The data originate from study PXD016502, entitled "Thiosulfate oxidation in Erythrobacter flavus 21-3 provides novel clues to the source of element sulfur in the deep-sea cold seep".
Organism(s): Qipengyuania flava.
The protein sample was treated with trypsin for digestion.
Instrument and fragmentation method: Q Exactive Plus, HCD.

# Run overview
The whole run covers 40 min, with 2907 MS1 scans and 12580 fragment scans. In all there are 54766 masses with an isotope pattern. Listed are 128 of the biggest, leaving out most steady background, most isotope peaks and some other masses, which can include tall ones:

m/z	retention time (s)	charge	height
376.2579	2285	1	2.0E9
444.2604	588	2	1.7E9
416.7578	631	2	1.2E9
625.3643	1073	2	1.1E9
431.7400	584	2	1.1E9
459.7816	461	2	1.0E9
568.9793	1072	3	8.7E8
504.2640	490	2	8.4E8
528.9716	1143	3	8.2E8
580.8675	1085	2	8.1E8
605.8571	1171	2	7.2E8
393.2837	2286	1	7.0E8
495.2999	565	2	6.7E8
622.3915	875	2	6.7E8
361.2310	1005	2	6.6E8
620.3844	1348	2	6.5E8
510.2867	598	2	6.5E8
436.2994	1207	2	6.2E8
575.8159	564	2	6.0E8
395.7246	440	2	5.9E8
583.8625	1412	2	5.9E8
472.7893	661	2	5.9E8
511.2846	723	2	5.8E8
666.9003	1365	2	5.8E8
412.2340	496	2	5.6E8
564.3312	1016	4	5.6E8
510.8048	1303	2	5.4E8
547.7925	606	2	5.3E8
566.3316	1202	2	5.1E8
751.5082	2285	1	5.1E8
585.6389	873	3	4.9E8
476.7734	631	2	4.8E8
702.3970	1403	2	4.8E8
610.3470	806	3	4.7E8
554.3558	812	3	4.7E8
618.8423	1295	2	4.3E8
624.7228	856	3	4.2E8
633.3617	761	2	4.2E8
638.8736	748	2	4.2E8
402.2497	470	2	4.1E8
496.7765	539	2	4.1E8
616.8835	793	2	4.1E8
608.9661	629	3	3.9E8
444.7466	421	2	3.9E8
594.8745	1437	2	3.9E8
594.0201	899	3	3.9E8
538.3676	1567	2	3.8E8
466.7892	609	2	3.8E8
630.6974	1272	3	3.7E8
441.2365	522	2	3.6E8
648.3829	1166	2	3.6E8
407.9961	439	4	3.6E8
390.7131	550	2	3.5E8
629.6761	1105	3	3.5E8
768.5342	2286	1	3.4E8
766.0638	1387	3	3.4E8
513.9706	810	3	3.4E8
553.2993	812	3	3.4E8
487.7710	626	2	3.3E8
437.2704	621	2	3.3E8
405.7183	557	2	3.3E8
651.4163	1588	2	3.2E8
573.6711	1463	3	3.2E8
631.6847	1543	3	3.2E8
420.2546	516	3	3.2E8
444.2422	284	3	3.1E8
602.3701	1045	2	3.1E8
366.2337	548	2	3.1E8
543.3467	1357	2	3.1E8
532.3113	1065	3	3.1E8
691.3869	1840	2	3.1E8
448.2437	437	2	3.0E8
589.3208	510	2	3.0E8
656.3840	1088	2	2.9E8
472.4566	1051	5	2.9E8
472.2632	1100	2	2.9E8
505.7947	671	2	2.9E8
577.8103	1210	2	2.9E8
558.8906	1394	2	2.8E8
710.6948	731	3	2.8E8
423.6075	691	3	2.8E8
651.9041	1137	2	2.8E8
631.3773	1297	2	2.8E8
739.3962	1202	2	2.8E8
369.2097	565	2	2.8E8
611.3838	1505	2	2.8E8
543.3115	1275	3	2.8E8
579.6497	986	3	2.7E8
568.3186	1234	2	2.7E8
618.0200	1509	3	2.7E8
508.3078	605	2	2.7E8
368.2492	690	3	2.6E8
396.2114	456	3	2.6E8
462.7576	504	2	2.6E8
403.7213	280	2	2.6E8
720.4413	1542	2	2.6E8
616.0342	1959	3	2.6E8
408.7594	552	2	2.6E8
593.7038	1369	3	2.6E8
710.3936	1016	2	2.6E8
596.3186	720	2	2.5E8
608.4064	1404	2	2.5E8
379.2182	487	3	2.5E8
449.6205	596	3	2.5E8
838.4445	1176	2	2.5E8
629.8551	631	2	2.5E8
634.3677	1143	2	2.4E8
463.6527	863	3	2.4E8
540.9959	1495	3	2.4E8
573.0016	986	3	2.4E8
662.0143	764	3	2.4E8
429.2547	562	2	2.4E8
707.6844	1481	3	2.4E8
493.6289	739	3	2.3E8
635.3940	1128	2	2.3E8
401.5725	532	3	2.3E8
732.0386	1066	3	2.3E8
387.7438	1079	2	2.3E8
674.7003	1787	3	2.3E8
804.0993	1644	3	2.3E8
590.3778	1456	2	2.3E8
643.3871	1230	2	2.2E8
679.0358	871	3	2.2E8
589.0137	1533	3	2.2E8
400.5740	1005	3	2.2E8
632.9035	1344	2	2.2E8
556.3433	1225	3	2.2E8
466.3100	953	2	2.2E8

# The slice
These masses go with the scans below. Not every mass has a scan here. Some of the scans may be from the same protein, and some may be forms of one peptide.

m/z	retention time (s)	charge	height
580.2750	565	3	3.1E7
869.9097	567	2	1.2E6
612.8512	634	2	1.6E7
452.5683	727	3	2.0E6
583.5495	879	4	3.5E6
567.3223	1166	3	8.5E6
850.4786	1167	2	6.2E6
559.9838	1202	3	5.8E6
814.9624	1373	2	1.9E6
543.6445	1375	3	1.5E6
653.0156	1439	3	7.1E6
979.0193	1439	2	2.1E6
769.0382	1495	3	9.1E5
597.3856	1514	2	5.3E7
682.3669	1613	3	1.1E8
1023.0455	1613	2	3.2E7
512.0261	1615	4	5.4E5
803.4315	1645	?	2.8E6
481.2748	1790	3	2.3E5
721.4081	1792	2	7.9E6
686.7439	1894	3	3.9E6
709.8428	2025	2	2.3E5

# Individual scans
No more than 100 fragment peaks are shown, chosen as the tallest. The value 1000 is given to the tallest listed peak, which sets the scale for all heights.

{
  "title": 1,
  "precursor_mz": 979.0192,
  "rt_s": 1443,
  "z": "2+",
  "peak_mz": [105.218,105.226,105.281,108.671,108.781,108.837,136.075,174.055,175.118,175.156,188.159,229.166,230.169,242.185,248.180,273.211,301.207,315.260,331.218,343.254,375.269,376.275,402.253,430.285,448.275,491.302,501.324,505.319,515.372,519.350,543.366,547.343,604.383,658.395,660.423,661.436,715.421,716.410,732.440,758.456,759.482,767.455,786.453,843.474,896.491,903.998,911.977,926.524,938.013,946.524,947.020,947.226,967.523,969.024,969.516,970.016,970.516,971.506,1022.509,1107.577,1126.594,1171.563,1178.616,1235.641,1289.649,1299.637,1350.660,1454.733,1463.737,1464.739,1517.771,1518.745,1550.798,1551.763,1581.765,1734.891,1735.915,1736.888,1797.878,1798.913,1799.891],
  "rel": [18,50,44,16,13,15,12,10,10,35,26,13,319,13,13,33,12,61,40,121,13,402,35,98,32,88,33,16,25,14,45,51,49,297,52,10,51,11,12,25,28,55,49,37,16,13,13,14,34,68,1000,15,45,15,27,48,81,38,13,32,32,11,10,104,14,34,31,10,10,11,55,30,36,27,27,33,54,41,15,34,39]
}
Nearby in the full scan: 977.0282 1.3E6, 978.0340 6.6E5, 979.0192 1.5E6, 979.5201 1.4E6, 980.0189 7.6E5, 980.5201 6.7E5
Assigned peaks: y(1) +K(tmt) 376.275; y(2) +D 491.302; y(3) +L 604.383; y(4) +Y 767.455; y(5) +E 896.491; y(6) +A 967.523; y(10) 1299.637; b(1) +(tmt)-L 343.254; b(2) +S 430.285; b(3) +L 543.366; b(4) +D 658.395; b(5) +G 715.421; b(6) +A 786.453; b(7) +G 843.474; b(13) 1581.765; y(9)-CH4SO 1178.616; y(10)-CH4SO 1235.641; b(10)-CH4SO 1126.594; b(11)-CH4SO 1289.649; b(13)-CH4SO 1517.771; a(1) 315.260; a(3) 515.372; a(6) 758.456; parent-CH4SO(2+) 947.020; parent-H2O(2+) 970.016; parent-NH3(2+) 970.516; Y immonium 136.075; intact tag 230.169
Candidate sequences:
  (tmt)-LSLDGAGM(ox)AEYLDK(tmt) | 99%
Protein: Enolase (eno, A0A3T1CIR8, Qipengyuania flava)

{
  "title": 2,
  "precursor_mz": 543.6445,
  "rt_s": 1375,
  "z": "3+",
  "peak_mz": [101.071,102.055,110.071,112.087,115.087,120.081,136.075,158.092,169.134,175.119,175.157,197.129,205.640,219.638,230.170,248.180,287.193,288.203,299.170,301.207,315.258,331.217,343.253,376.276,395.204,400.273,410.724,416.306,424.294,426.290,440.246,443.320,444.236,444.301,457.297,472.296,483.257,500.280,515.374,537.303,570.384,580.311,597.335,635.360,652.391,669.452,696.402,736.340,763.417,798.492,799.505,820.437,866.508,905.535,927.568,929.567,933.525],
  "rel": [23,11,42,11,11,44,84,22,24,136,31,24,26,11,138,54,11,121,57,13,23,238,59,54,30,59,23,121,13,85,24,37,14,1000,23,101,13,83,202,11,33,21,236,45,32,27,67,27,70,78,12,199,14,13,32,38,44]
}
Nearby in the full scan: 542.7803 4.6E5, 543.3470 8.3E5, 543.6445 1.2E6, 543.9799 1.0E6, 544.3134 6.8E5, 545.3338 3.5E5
Assigned peaks: y(1) +R 175.119; y(4) +PVE 500.280; y(5) +P 597.335; y(5)(2+) 299.170; y(6) +V 696.402; y(8) +GI 866.508; b(1) +(tmt)-L 343.253; b(2) +E 472.296; b(3) +Y 635.360; b(4) +Q 763.417; b(5) +G 820.437; b(6) +I 933.525; y(1)-NH3 158.092; y(4)-NH3 483.257; y(5)-NH3 580.311; a(1) 315.258; a(2) 444.301; int(VP-CO) 169.134; int(VP) 197.129; Q immonium 101.071; E immonium 102.055; R-NH3 immonium 112.087; Y immonium 136.075; intact tag 230.170
Candidate sequences:
  (tmt)-LEYQGIVPPVER | 99%
Protein: Peptidase M2 family protein (D0Y83_12115, A0A5P6ND29, Qipengyuania flava)

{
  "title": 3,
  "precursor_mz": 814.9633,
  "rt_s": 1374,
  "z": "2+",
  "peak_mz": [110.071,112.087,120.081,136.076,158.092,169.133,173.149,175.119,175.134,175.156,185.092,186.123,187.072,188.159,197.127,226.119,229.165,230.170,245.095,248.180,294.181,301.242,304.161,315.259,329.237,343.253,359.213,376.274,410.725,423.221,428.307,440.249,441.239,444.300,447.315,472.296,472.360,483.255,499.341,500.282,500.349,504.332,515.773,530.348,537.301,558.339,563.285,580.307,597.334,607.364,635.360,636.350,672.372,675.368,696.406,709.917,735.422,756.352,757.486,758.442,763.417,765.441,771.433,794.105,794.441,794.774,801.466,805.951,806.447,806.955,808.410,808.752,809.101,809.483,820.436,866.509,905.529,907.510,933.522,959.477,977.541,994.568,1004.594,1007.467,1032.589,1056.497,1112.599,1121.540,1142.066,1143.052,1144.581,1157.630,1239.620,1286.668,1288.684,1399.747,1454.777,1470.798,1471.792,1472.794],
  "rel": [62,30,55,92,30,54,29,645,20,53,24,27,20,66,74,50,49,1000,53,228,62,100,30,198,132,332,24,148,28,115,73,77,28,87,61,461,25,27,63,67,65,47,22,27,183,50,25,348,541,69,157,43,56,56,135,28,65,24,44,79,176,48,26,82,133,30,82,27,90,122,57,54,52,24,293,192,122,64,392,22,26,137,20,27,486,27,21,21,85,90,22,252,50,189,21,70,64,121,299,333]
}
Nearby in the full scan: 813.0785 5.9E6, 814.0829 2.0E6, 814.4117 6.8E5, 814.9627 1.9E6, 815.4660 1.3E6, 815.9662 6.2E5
The same neutral mass as scan 2, at another charge and at about the same time. Recurring here: that scan's b(4), b(5), b(6), y(1), y(4), y(5), y(6) and y(8).
Assigned peaks: y(1) +R 175.119; y(2) +E 304.161; y(4) +PV 500.282; y(5) +P 597.334; y(6) +V 696.406; y(7) +I 809.483; y(8) +G 866.509; y(9) +Q 994.568; y(10) +Y 1157.630; y(11) +E 1286.668; b(1) +(tmt)-L 343.253; b(2) +E 472.296; b(3) +Y 635.360; b(4) +Q 763.417; b(5) +G 820.436; b(6) +I 933.522; b(7) +V 1032.589; y(1)-NH3 158.092; y(4)-NH3 483.255; y(5)-NH3 580.307; y(9)-NH3 977.541; a(1) 315.259; a(2) 444.300; a(3) 607.364; a(4) 735.422; a(6) 905.529; a(7) 1004.594; parent-H2O(2+) 805.951; parent-NH3(2+) 806.447; int(VP-CO) 169.133; int(VP) 197.127; int(VPP) 294.181; int(PPVE) 423.221; R-NH3 immonium 112.087; Y immonium 136.076; intact tag 230.170; parent-NH3(2+) 13C 806.955
Candidate sequences:
  (tmt)-LEYQGIVPPVER | 99%
Protein: Peptidase M2 family protein (D0Y83_12115, A0A5P6ND29, Qipengyuania flava)

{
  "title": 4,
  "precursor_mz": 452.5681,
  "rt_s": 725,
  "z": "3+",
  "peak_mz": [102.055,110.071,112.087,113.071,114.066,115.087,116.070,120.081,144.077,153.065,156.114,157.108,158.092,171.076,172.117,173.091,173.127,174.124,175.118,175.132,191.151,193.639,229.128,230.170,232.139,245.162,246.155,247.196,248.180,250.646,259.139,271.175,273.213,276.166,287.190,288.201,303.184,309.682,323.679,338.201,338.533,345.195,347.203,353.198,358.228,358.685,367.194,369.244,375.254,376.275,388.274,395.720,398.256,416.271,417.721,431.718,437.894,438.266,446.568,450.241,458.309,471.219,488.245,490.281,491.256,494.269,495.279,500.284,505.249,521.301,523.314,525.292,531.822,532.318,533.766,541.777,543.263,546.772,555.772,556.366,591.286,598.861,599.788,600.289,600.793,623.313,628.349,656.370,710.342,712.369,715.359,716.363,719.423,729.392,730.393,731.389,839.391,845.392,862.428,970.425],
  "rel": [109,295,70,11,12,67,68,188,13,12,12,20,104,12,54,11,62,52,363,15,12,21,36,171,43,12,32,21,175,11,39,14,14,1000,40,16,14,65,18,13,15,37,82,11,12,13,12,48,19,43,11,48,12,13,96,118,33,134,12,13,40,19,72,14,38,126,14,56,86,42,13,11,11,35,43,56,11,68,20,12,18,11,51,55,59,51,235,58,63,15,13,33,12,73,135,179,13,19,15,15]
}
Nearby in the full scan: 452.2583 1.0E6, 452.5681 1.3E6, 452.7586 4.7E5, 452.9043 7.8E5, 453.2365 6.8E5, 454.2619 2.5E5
Assigned peaks: y(1) +R 175.118; y(2) +A 246.155; y(3) +T 347.203; y(4) +F 494.269; y(5) +E 623.313; y(6) +S 710.342; y(7) +E 839.391; y(8) +M 970.425; b(1)(2+) +(tmt)-R 193.639; b(3)(2+) +ME 323.679; b(4)(2+) +S 367.194; b(5) +E 862.428; b(5)(2+) 431.718; b(6)(2+) +F 505.249; b(7)(2+) +T 555.772; b(8)(2+) +A 591.286; y(1)-H2O 157.108; y(1)-NH3 158.092; y(2)-NH3 229.128; b(2)-NH3 500.284; b(2)-NH3(2+) 250.646; b(3)-H2O 628.349; b(4)-NH3 716.363; b(4)-NH3(2+) 358.685; b(5)-NH3 845.392; b(7)-H2O(2+) 546.772; parent-H2O(3+) 446.568; E immonium 102.055; R-NH3 immonium 112.087; F immonium 120.081; intact tag 230.170
Candidate sequences:
  (tmt)-RMESEFTAR | 99%
Protein: coproporphyrinogen oxidase (hemF, A0A3T1CG11, Qipengyuania flava)

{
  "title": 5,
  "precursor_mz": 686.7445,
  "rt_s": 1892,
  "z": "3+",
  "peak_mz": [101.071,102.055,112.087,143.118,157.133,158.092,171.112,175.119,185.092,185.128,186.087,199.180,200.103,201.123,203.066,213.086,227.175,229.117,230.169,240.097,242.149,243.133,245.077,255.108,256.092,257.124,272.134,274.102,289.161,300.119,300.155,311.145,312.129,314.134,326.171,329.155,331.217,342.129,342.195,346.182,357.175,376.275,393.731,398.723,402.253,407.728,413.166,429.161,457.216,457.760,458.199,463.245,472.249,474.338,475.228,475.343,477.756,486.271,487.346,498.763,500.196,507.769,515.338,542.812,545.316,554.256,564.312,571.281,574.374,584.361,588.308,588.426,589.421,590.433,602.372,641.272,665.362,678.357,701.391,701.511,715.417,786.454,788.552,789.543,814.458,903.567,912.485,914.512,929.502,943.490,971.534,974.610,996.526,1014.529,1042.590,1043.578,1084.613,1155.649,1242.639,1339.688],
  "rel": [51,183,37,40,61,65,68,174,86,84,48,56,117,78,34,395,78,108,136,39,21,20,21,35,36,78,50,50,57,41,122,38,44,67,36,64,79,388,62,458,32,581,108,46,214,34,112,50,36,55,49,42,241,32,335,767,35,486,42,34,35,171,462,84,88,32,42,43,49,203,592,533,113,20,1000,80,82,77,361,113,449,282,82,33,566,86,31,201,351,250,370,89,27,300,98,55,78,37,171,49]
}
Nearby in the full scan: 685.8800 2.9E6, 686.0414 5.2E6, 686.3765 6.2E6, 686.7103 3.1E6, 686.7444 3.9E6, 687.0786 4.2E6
Assigned peaks: y(1) +K(tmt) 376.275; y(2) +V 475.343; y(3) +L 588.426; y(4) +L 701.511; y(6) +N(deam)S 903.567; y(7) +A 974.610; b(3) +(tmt)-LSD 545.316; b(5) +GI 715.417; b(6) +A 786.454; b(7) +Q 914.512; b(8) +G 971.534; b(9) +L 1084.613; b(10) +A 1155.649; int(GIA) 242.149; int(AN(deam)S-H2O) 256.092; int(AQG) 257.124; int(AN(deam)S) 274.102; int(LAN(deam)) 300.155; int(DGIA) 357.175; Q immonium 101.071; intact tag 230.169
Candidate sequences:
  (tmt)-LSDGIAQGLAN(deam)SLLVK(tmt) | 99%
Protein: Enolase (eno, A0A3T1CIR8, Qipengyuania flava)

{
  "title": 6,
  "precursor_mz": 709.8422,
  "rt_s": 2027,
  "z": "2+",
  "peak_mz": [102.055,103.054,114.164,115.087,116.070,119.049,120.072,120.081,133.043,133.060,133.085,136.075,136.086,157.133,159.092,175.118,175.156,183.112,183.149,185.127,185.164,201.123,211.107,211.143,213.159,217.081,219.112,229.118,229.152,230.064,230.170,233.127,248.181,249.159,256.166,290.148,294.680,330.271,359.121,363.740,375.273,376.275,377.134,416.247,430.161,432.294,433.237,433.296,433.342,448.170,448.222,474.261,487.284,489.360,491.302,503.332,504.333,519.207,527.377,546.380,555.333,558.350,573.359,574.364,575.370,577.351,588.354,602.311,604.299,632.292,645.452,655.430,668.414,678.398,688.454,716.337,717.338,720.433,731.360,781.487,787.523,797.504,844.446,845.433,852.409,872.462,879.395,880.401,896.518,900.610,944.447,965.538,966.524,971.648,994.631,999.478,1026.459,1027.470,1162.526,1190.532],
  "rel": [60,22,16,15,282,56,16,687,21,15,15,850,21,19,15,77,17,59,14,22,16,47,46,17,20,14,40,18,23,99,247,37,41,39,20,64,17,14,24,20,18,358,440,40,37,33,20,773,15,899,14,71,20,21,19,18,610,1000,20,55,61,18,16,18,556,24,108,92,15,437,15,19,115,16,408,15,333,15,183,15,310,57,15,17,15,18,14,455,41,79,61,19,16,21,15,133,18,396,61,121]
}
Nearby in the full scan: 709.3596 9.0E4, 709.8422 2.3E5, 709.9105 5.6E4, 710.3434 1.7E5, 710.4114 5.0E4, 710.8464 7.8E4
Assigned peaks: y(1) +P 116.070; y(2) +I 229.152; b(1) +(tmt)-W 416.247; b(2) +A 487.284; b(3) +D 602.311; b(4) +D 717.338; b(5) +Y 880.401; b(6) +F 1027.470; b(7) +Y 1190.532; y(2)-H2O 211.143; a(5) 852.409; a(6) 999.478; F immonium 120.081; Y immonium 136.075; W immonium 159.092; intact tag 230.170
Candidate sequences:
  (tmt)-WADDYFYIP | 99%
Protein: coproporphyrinogen oxidase (hemF, A0A3T1CG11, Qipengyuania flava)

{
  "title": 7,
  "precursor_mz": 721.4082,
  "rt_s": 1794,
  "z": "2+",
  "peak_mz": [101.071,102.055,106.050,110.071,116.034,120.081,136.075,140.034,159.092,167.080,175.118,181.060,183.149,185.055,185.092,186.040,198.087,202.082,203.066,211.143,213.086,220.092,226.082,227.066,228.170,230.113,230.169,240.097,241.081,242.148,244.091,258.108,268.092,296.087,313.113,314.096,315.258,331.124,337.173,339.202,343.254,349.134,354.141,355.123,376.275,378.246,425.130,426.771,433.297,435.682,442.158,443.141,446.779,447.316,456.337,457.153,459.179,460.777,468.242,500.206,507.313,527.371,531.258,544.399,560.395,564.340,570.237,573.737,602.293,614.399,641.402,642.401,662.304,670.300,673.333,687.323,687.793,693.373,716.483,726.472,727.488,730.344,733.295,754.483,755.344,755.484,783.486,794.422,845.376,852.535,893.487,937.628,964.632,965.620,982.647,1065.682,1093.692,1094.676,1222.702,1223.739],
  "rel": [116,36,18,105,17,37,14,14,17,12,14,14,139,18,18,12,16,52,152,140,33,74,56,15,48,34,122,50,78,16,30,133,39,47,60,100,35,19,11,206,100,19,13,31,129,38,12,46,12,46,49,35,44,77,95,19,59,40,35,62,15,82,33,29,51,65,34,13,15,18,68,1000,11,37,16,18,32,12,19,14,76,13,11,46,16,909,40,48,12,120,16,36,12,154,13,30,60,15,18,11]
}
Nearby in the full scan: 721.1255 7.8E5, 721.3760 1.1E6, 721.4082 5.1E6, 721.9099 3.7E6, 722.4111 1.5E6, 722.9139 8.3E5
Assigned peaks: y(1) +S 106.050; y(2) +N 220.092; y(3) +E 349.134; y(6) +PLQ 687.323; b(1) +(tmt)-L 343.254; b(2) +L 456.337; b(3) +A 527.371; b(4) +D 642.401; b(5) +L 755.484; b(6) +P 852.535; b(7) +L 965.620; y(2)-H2O 202.082; y(2)-NH3 203.066; y(3)-H2O 331.124; y(4)-H2O 459.179; y(6)-NH3 670.300; a(1) 315.258; a(5) 727.488; a(7) 937.628; int(LP-CO) 183.149; int(LP) 211.143; int(EN-H2O) 226.082; int(QE-CO) 230.113; int(QE-H2O) 240.097; int(LQ) 242.148; int(EN) 244.091; int(QE) 258.108; int(PLQ) 339.202; int(PLQE) 468.242; Q immonium 101.071; E immonium 102.055; intact tag 230.169
Candidate sequences:
  (tmt)-LLADLPLQENS | 99%
Protein: DUF2336 domain-containing protein (EKJ_18010, A0A3T1CIW6, Qipengyuania flava)

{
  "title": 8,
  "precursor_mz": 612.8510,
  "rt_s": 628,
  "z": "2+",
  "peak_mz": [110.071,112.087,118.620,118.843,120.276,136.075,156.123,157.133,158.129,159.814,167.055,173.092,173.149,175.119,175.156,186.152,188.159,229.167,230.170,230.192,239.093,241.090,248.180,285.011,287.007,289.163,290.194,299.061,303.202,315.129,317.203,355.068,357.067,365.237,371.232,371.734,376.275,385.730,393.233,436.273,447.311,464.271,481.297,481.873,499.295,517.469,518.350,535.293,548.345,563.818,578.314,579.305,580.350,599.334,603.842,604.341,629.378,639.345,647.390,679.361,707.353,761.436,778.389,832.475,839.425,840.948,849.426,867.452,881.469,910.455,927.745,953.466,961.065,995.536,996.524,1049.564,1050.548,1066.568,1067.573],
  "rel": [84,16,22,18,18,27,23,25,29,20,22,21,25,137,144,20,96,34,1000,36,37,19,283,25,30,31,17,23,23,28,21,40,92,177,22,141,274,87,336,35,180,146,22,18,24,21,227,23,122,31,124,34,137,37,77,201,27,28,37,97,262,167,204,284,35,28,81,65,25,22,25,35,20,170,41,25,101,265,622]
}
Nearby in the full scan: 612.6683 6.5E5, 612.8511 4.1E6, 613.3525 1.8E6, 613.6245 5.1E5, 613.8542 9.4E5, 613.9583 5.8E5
Assigned peaks: y(1) +K(tmt) 376.275; y(2) +A 447.311; y(3) +A 518.350; y(4) +E 647.390; y(5) +N 761.436; y(6) +A 832.475; b(1) +(tmt)-Y 393.233; b(2) +A 464.271; b(3) +N 578.314; b(4) +E 707.353; b(5) +A 778.389; b(6) +A 849.426; y(4)-H2O 629.378; a(1) 365.237; a(2) 436.273; a(4) 679.361; parent-H2O(2+) 603.842; parent-NH3(2+) 604.341; int(ANE) 315.129; Y immonium 136.075; intact tag 230.170
Candidate sequences:
  (tmt)-YANEAAK(tmt) | 99%
Protein: Peptidase M2 family protein (D0Y83_12115, A0A5P6ND29, Qipengyuania flava)

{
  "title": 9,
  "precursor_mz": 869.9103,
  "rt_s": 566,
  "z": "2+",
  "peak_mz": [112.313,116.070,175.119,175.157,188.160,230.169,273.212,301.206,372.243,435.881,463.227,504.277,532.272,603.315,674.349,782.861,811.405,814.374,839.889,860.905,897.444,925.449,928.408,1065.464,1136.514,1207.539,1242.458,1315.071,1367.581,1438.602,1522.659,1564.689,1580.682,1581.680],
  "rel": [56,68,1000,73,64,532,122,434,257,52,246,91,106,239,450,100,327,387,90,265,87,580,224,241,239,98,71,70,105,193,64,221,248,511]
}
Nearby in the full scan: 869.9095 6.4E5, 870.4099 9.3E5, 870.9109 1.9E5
Assigned peaks: y(1) +R 175.119; y(6) 814.374; y(7) +N 928.408; y(8) +H 1065.464; y(9) +A 1136.514; y(10) +A 1207.539; y(11) +C(cam) 1367.581; y(12) +A 1438.602; b(1) +(tmt)-A 301.206; b(2) +A 372.243; b(3) +C(cam) 532.272; b(4) +A 603.315; b(5) +A 674.349; b(6) +H 811.405; b(7) +N 925.449; b(7)(2+) 463.227; b(12) 1564.689; b(12)(2+) 782.861; a(1) 273.212; a(3) 504.277; parent-H2O(2+) 860.905; intact tag 230.169
Candidate sequences:
  (tmt)-AAC(cam)AAHNPTYYDR | 99%
Protein: coproporphyrinogen oxidase (hemF, A0A3T1CG11, Qipengyuania flava)

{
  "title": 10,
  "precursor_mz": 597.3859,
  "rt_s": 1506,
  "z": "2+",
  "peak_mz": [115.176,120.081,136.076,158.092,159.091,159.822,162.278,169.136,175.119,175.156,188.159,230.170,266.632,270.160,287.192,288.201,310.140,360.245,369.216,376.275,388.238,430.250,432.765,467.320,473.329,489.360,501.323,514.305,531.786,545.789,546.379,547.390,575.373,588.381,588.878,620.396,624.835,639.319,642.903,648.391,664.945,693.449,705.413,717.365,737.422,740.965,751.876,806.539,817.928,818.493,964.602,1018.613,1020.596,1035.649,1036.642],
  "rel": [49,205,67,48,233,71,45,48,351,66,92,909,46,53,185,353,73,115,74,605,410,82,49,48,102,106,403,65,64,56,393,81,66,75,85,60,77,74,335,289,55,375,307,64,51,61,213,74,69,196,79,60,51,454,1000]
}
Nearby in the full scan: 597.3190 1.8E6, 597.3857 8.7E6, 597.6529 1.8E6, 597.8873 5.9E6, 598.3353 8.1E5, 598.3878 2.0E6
Assigned peaks: y(1) +K(tmt) 376.275; y(2) +L 489.360; y(3) +G 546.379; y(4) +F 693.449; y(5) +L 806.539; b(1) +(tmt)-G 287.192; b(2) +T 388.238; b(3) +L 501.323; b(4) +F 648.391; b(5) +G 705.413; b(6) +L 818.493; a(2) 360.245; a(3) 473.329; a(4) 620.396; parent-H2O(2+) 588.381; parent-NH3(2+) 588.878; F immonium 120.081; intact tag 230.170
Candidate sequences:
  (tmt)-GTLFGLK(tmt) | 99%
Protein: coproporphyrinogen oxidase (hemF, A0A3T1CG11, Qipengyuania flava)

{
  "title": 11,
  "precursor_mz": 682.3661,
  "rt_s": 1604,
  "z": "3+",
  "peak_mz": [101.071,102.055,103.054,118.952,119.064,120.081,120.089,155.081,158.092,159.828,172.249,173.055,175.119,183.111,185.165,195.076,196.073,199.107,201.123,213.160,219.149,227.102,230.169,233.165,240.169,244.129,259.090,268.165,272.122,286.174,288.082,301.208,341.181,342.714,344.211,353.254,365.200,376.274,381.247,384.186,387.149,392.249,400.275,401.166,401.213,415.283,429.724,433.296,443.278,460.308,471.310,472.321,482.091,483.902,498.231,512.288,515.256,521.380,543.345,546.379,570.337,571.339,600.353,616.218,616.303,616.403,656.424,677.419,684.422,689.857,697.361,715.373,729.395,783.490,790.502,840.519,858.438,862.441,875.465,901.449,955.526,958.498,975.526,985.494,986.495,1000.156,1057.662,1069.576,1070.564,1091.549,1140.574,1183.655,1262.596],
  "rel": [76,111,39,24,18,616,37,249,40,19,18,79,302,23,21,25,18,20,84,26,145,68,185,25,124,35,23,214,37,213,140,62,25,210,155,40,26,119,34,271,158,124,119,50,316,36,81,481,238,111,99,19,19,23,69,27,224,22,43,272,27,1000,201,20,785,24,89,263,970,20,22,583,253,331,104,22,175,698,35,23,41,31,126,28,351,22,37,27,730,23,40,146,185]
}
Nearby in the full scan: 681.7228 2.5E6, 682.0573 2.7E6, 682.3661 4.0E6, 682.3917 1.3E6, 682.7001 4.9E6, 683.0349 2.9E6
Assigned peaks: y(1) +R 175.119; y(3) +PE 401.213; y(4) +N 515.256; y(5) +T 616.303; y(6) +V 715.373; y(7) +F 862.441; y(8) +L 975.526; y(11) +GDD 1262.596; b(1) +(tmt)-N 344.211; b(2) +V 443.278; b(3) +Q 571.339; b(4) +L 684.422; b(5) +V 783.490; b(6) +G 840.519; b(7) +D 955.526; b(8) +D 1070.564; b(9) +L 1183.655; y(1)-NH3 158.092; y(3)-NH3 384.186; y(4)-NH3 498.231; y(6)-H2O 697.361; y(8)-NH3 958.498; a(2) 415.283; a(3) 543.345; a(4) 656.424; int(GD) 173.055; int(VT-H2O) 183.111; int(LV-CO) 185.165; int(PE-CO) 199.107; int(VT) 201.123; int(LV) 213.160; int(PE) 227.102; int(VGD) 272.122; int(GDD) 288.082; int(VGDD) 387.149; int(GDDL) 401.166; Q immonium 101.071; E immonium 102.055; F immonium 120.081; intact tag 230.169
Candidate sequences:
  (tmt)-NVQLVGDDLFVTNPER | 99%
Protein: Enolase (eno, A0A3T1CIR8, Qipengyuania flava)
Probable co-eluting peptide: (tmt)-AVAEEEQPGLIMLGK(tmt), charge 3, m/z 681.72; its peaks: y(1) 376.274; b(2) 400.275; y(2) 433.296; b(3) 471.310; y(3) 546.379; b(4) 600.353; y(4) 677.419; b(5) 729.395; y(5) 790.502; b(6) 858.438; b(7) 986.495; y(8) 1057.662; b(9) 1140.574

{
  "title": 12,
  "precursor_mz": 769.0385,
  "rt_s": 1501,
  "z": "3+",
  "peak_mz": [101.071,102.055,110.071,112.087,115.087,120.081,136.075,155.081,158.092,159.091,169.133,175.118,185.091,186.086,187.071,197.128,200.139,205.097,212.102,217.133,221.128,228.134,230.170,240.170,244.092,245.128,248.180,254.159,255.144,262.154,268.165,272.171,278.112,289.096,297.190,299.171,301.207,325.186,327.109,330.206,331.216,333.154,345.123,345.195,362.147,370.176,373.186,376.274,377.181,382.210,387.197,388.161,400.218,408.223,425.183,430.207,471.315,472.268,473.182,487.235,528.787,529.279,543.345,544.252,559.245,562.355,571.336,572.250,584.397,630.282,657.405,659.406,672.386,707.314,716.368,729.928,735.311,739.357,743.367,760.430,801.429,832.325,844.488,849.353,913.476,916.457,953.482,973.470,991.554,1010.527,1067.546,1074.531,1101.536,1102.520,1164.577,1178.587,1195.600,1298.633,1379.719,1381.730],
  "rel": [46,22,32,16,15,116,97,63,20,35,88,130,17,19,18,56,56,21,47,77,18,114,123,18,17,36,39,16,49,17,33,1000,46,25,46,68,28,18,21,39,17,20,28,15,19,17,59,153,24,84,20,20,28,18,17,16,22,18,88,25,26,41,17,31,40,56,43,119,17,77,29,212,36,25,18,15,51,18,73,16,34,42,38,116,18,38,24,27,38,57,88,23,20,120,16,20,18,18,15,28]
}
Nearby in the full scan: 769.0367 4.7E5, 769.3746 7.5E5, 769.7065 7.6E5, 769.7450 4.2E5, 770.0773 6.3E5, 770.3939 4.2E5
Assigned peaks: no assignments
Candidate sequences: unassigned

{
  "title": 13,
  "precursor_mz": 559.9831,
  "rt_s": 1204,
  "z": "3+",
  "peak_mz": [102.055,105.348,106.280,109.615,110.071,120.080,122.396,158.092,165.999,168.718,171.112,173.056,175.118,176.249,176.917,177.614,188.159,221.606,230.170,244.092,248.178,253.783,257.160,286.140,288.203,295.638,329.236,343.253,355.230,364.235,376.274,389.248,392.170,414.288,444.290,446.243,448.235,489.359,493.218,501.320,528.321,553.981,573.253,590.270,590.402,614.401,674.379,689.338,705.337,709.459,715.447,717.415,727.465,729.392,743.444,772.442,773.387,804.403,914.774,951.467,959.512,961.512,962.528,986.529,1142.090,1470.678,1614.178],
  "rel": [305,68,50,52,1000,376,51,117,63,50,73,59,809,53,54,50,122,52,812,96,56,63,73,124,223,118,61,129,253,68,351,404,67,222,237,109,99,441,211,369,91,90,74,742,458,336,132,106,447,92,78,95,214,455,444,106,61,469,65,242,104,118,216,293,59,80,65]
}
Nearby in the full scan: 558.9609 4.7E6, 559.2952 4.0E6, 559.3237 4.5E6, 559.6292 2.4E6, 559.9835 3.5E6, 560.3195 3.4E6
Assigned peaks: y(1) +K(tmt) 376.274; y(2) +L 489.359; y(3) +T 590.402; y(4) +H 727.465; y(4)(2+) 364.235; b(1) +(tmt)-W(diox) 448.235; b(4) +GAE 705.337; b(5) +V 804.403; b(6) +F 951.467; y(4)-H2O 709.459; y(4)-H2O(2+) 355.230; parent-H2O(3+) 553.981; E immonium 102.055; H immonium 110.071; F immonium 120.080; intact tag 230.170
Candidate sequences:
  (tmt)-W(diox)GAEVFHTLK(tmt) | 90%
Protein: Enolase (eno, A0A3T1CIR8, Qipengyuania flava)

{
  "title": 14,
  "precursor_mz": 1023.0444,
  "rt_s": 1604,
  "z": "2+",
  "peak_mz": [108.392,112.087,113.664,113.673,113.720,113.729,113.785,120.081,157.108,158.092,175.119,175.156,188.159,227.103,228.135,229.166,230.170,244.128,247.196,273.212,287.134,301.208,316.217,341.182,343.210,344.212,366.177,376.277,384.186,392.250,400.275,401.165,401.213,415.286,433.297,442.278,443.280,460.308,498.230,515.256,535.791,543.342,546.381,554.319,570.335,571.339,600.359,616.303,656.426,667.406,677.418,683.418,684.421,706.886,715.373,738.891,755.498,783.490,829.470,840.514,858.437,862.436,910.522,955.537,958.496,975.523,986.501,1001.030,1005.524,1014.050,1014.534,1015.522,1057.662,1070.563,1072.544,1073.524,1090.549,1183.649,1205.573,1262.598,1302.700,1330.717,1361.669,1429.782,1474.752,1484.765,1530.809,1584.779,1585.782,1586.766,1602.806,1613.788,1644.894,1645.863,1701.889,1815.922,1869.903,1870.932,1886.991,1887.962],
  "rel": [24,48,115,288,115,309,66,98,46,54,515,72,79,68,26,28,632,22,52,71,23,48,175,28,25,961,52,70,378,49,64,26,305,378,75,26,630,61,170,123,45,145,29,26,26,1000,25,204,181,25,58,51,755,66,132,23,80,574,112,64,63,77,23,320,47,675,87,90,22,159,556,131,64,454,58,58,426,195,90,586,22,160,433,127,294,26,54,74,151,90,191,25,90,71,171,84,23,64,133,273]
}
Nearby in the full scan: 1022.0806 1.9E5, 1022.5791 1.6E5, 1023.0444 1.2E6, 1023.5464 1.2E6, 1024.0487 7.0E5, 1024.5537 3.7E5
The same neutral mass as scan 11, at another charge and at about the same time. The peaks in common include that scan's y(1), y(3), y(4), y(5), y(6), y(7), y(8) and y(11).
Assigned peaks: y(1) +R 175.119; y(3) +PE 401.213; y(4) +N 515.256; y(5) +T 616.303; y(6) +V 715.373; y(7) +F 862.436; y(8) +L 975.523; y(9) +D 1090.549; y(10) +D 1205.573; y(11) +G 1262.598; y(12) +V 1361.669; y(13) +L 1474.752; y(14) +Q 1602.806; y(15) +V 1701.889; b(1) +(tmt)-N 344.212; b(2) +V 443.280; b(3) +Q 571.339; b(4) +L 684.421; b(5) +V 783.490; b(6) +G 840.514; b(7) +D 955.537; b(8) +D 1070.563; b(9) +L 1183.649; b(10) +F 1330.717; b(11) +V 1429.782; y(1)-H2O 157.108; y(1)-NH3 158.092; y(2)-NH3 287.134; y(3)-NH3 384.186; y(4)-NH3 498.230; y(8)-NH3 958.496; y(9)-H2O 1072.544; y(9)-NH3 1073.524; y(14)-NH3 1585.782; a(1) 316.217; a(2) 415.286; a(3) 543.342; a(4) 656.426; a(5) 755.498; parent-NH3(2+) 1014.534; int(PE) 227.103; int(VQ) 228.135; int(GDDL) 401.165; R-NH3 immonium 112.087; F immonium 120.081; intact tag 230.170
Candidate sequences:
  (tmt)-NVQLVGDDLFVTNPER | 99%
Protein: Enolase (eno, A0A3T1CIR8, Qipengyuania flava)
Probable co-eluting peptide: (tmt)-AVAEEEQPGLIMLGK(tmt), charge 2, m/z 1022.08; its peaks: y(1) 376.277; b(2) 400.275; y(2) 433.297; y(3) 546.381; y(4) 677.418; b(6) 858.437; b(7) 986.501; y(8) 1057.662

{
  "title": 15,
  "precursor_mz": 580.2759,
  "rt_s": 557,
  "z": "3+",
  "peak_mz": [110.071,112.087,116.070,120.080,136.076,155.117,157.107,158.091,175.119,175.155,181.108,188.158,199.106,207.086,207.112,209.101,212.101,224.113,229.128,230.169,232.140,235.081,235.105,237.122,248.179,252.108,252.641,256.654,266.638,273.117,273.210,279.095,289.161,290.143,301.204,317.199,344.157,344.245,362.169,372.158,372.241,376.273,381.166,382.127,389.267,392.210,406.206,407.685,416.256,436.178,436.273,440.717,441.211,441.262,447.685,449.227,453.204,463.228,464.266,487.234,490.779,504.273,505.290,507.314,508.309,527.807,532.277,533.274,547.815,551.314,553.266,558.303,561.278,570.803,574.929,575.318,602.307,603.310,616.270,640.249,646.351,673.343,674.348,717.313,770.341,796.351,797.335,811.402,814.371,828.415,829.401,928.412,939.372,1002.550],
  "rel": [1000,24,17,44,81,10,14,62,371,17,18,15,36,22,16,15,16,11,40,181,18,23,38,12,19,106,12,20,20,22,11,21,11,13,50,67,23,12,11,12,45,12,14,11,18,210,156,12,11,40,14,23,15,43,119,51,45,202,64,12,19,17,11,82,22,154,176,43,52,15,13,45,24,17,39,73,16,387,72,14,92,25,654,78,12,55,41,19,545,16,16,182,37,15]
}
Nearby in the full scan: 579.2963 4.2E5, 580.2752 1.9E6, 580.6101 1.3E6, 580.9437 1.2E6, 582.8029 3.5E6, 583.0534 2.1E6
Same neutral mass as scan 9, in a different charge state and at about the same time. The peaks in common include scan 9's b(3), b(4), b(5), b(6), b(7)(2+), y(1), y(6) and y(7).
Assigned peaks: y(1) +R 175.119; y(2) +D 290.143; y(3) +Y 453.204; y(4) +Y 616.270; y(5) +T 717.313; y(6) +P 814.371; y(6)(2+) 407.685; y(7) +N 928.412; b(1) +(tmt)-A 301.204; b(2) +A 372.241; b(3) +C(cam) 532.277; b(4) +A 603.310; b(5) +A 674.348; b(6) +H 811.402; b(6)(2+) 406.206; b(7)(2+) +N 463.228; y(1)-H2O 157.107; y(1)-NH3 158.091; y(2)-NH3 273.117; y(3)-NH3 436.178; y(6)-H2O 796.351; y(6)-NH3 797.335; b(9)-H2O(2+) 553.266; a(1) 273.210; a(2) 344.245; a(3) 504.273; a(4) 575.318; a(5) 646.351; int(AH-CO) 181.108; int(PT) 199.106; int(AH) 209.101; int(NP) 212.101; int(HN-CO) 224.113; int(HN) 252.108; int(YD) 279.095; int(PTY-H2O) 344.157; int(PTY) 362.169; H immonium 110.071; R-NH3 immonium 112.087; Y immonium 136.076; intact tag 230.169
Candidate sequences:
  (tmt)-AAC(cam)AAHNPTYYDR | 99%
Protein: coproporphyrinogen oxidase (hemF, A0A3T1CG11, Qipengyuania flava)

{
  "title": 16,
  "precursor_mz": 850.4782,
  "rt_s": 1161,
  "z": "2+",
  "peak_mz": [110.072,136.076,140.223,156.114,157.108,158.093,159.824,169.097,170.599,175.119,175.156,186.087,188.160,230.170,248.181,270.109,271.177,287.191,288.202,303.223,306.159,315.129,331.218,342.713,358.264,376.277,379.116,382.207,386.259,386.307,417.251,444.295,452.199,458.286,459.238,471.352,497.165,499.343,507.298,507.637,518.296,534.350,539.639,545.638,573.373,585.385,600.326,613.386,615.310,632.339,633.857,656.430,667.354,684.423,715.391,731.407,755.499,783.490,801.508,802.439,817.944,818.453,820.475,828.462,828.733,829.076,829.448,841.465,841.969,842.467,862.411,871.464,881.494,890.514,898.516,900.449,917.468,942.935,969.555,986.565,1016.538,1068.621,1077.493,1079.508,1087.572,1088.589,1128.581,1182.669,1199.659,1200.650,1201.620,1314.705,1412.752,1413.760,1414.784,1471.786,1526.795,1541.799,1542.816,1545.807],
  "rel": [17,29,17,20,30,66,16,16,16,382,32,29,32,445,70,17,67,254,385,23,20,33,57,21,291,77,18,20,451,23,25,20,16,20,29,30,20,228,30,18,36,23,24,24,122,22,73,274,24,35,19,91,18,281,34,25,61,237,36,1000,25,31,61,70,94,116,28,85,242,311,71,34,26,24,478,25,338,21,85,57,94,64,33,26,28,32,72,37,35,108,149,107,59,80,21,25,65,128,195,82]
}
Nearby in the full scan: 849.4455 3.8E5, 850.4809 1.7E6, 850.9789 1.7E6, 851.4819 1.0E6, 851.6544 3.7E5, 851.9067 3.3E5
Assigned peaks: y(1) +R 175.119; y(2) +I 288.202; y(4) +TE 518.296; y(5) +N 632.339; y(6) +V 731.407; y(7) +A 802.439; y(8) +N(deam) 917.468; y(8)(2+) 459.238; y(9) +V 1016.538; y(10) +A 1087.572; y(11) +N 1201.620; y(12) +I 1314.705; y(13) +V 1413.760; b(1) +(tmt)-G 287.191; b(2) +V 386.259; b(3) +I 499.343; b(4) +N 613.386; b(5) +A 684.423; b(6) +V 783.490; b(7) +N(deam) 898.516; b(8) +A 969.555; b(9) +V 1068.621; b(10) +N 1182.669; b(12) +TE 1412.752; y(1)-H2O 157.108; y(1)-NH3 158.093; y(2)-NH3 271.177; y(5)-NH3 615.310; y(8)-NH3 900.449; b(7)-NH3 881.494; a(2) 358.264; a(3) 471.352; a(5) 656.430; a(6) 755.499; parent-NH3(2+) 841.969; int(NA) 186.087; intact tag 230.170; parent-NH3(2+) 13C 842.467
Candidate sequences:
  (tmt)-GVINAVN(deam)AVNTEIR | 99%
Protein: Enolase (eno, A0A3T1CIR8, Qipengyuania flava)

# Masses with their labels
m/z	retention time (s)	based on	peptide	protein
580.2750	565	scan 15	(tmt)-AAC(cam)AAHNPTYYDR	hemF
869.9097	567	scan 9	(tmt)-AAC(cam)AAHNPTYYDR	hemF
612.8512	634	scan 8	(tmt)-YANEAAK(tmt)	Peptidase M2 family protein (A0A5P6ND29)
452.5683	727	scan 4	(tmt)-RMESEFTAR	hemF
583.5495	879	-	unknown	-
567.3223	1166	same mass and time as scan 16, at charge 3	(tmt)-GVINAVN(deam)AVNTEIR	eno
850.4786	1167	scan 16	(tmt)-GVINAVN(deam)AVNTEIR	eno
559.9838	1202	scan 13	(tmt)-W(diox)GAEVFHTLK(tmt)	eno
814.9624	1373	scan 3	(tmt)-LEYQGIVPPVER	Peptidase M2 family protein (A0A5P6ND29)
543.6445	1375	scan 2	(tmt)-LEYQGIVPPVER	Peptidase M2 family protein (A0A5P6ND29)
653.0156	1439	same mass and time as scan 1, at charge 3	(tmt)-LSLDGAGM(ox)AEYLDK(tmt)	eno
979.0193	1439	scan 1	(tmt)-LSLDGAGM(ox)AEYLDK(tmt)	eno
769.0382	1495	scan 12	unknown	-
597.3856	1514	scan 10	(tmt)-GTLFGLK(tmt)	hemF
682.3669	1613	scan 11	(tmt)-NVQLVGDDLFVTNPER	eno
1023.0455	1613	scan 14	(tmt)-NVQLVGDDLFVTNPER	eno
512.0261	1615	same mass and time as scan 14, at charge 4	(tmt)-NVQLVGDDLFVTNPER	eno
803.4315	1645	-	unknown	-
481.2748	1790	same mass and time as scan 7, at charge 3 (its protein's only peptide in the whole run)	(tmt)-LLADLPLQENS	DUF2336 domain-containing protein (A0A3T1CIW6) (rests on one peptide)
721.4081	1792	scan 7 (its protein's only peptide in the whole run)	(tmt)-LLADLPLQENS	DUF2336 domain-containing protein (A0A3T1CIW6) (rests on one peptide)
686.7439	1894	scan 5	(tmt)-LSDGIAQGLAN(deam)SLLVK(tmt)	eno
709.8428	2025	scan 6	(tmt)-WADDYFYIP	hemF

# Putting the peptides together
- Scans 1, 5, 11, 13, 14 and 16: 5 peptides of Enolase (eno, A0A3T1CIR8, Qipengyuania flava). These scans cover residues 63-76, 182-191, 262-275 and 307-338 of its 429 residues.
- Scans 2, 3 and 8: 2 peptides of Peptidase M2 family protein (D0Y83_12115, A0A5P6ND29, Qipengyuania flava). These scans cover residues 93-99 and 491-502 of its 615 residues.
- Scans 4, 6, 9, 10 and 15: 4 peptides of coproporphyrinogen oxidase (hemF, A0A3T1CG11, Qipengyuania flava). These scans cover residues 157-169, 173-181, 230-238 and 260-266 of its 285 residues.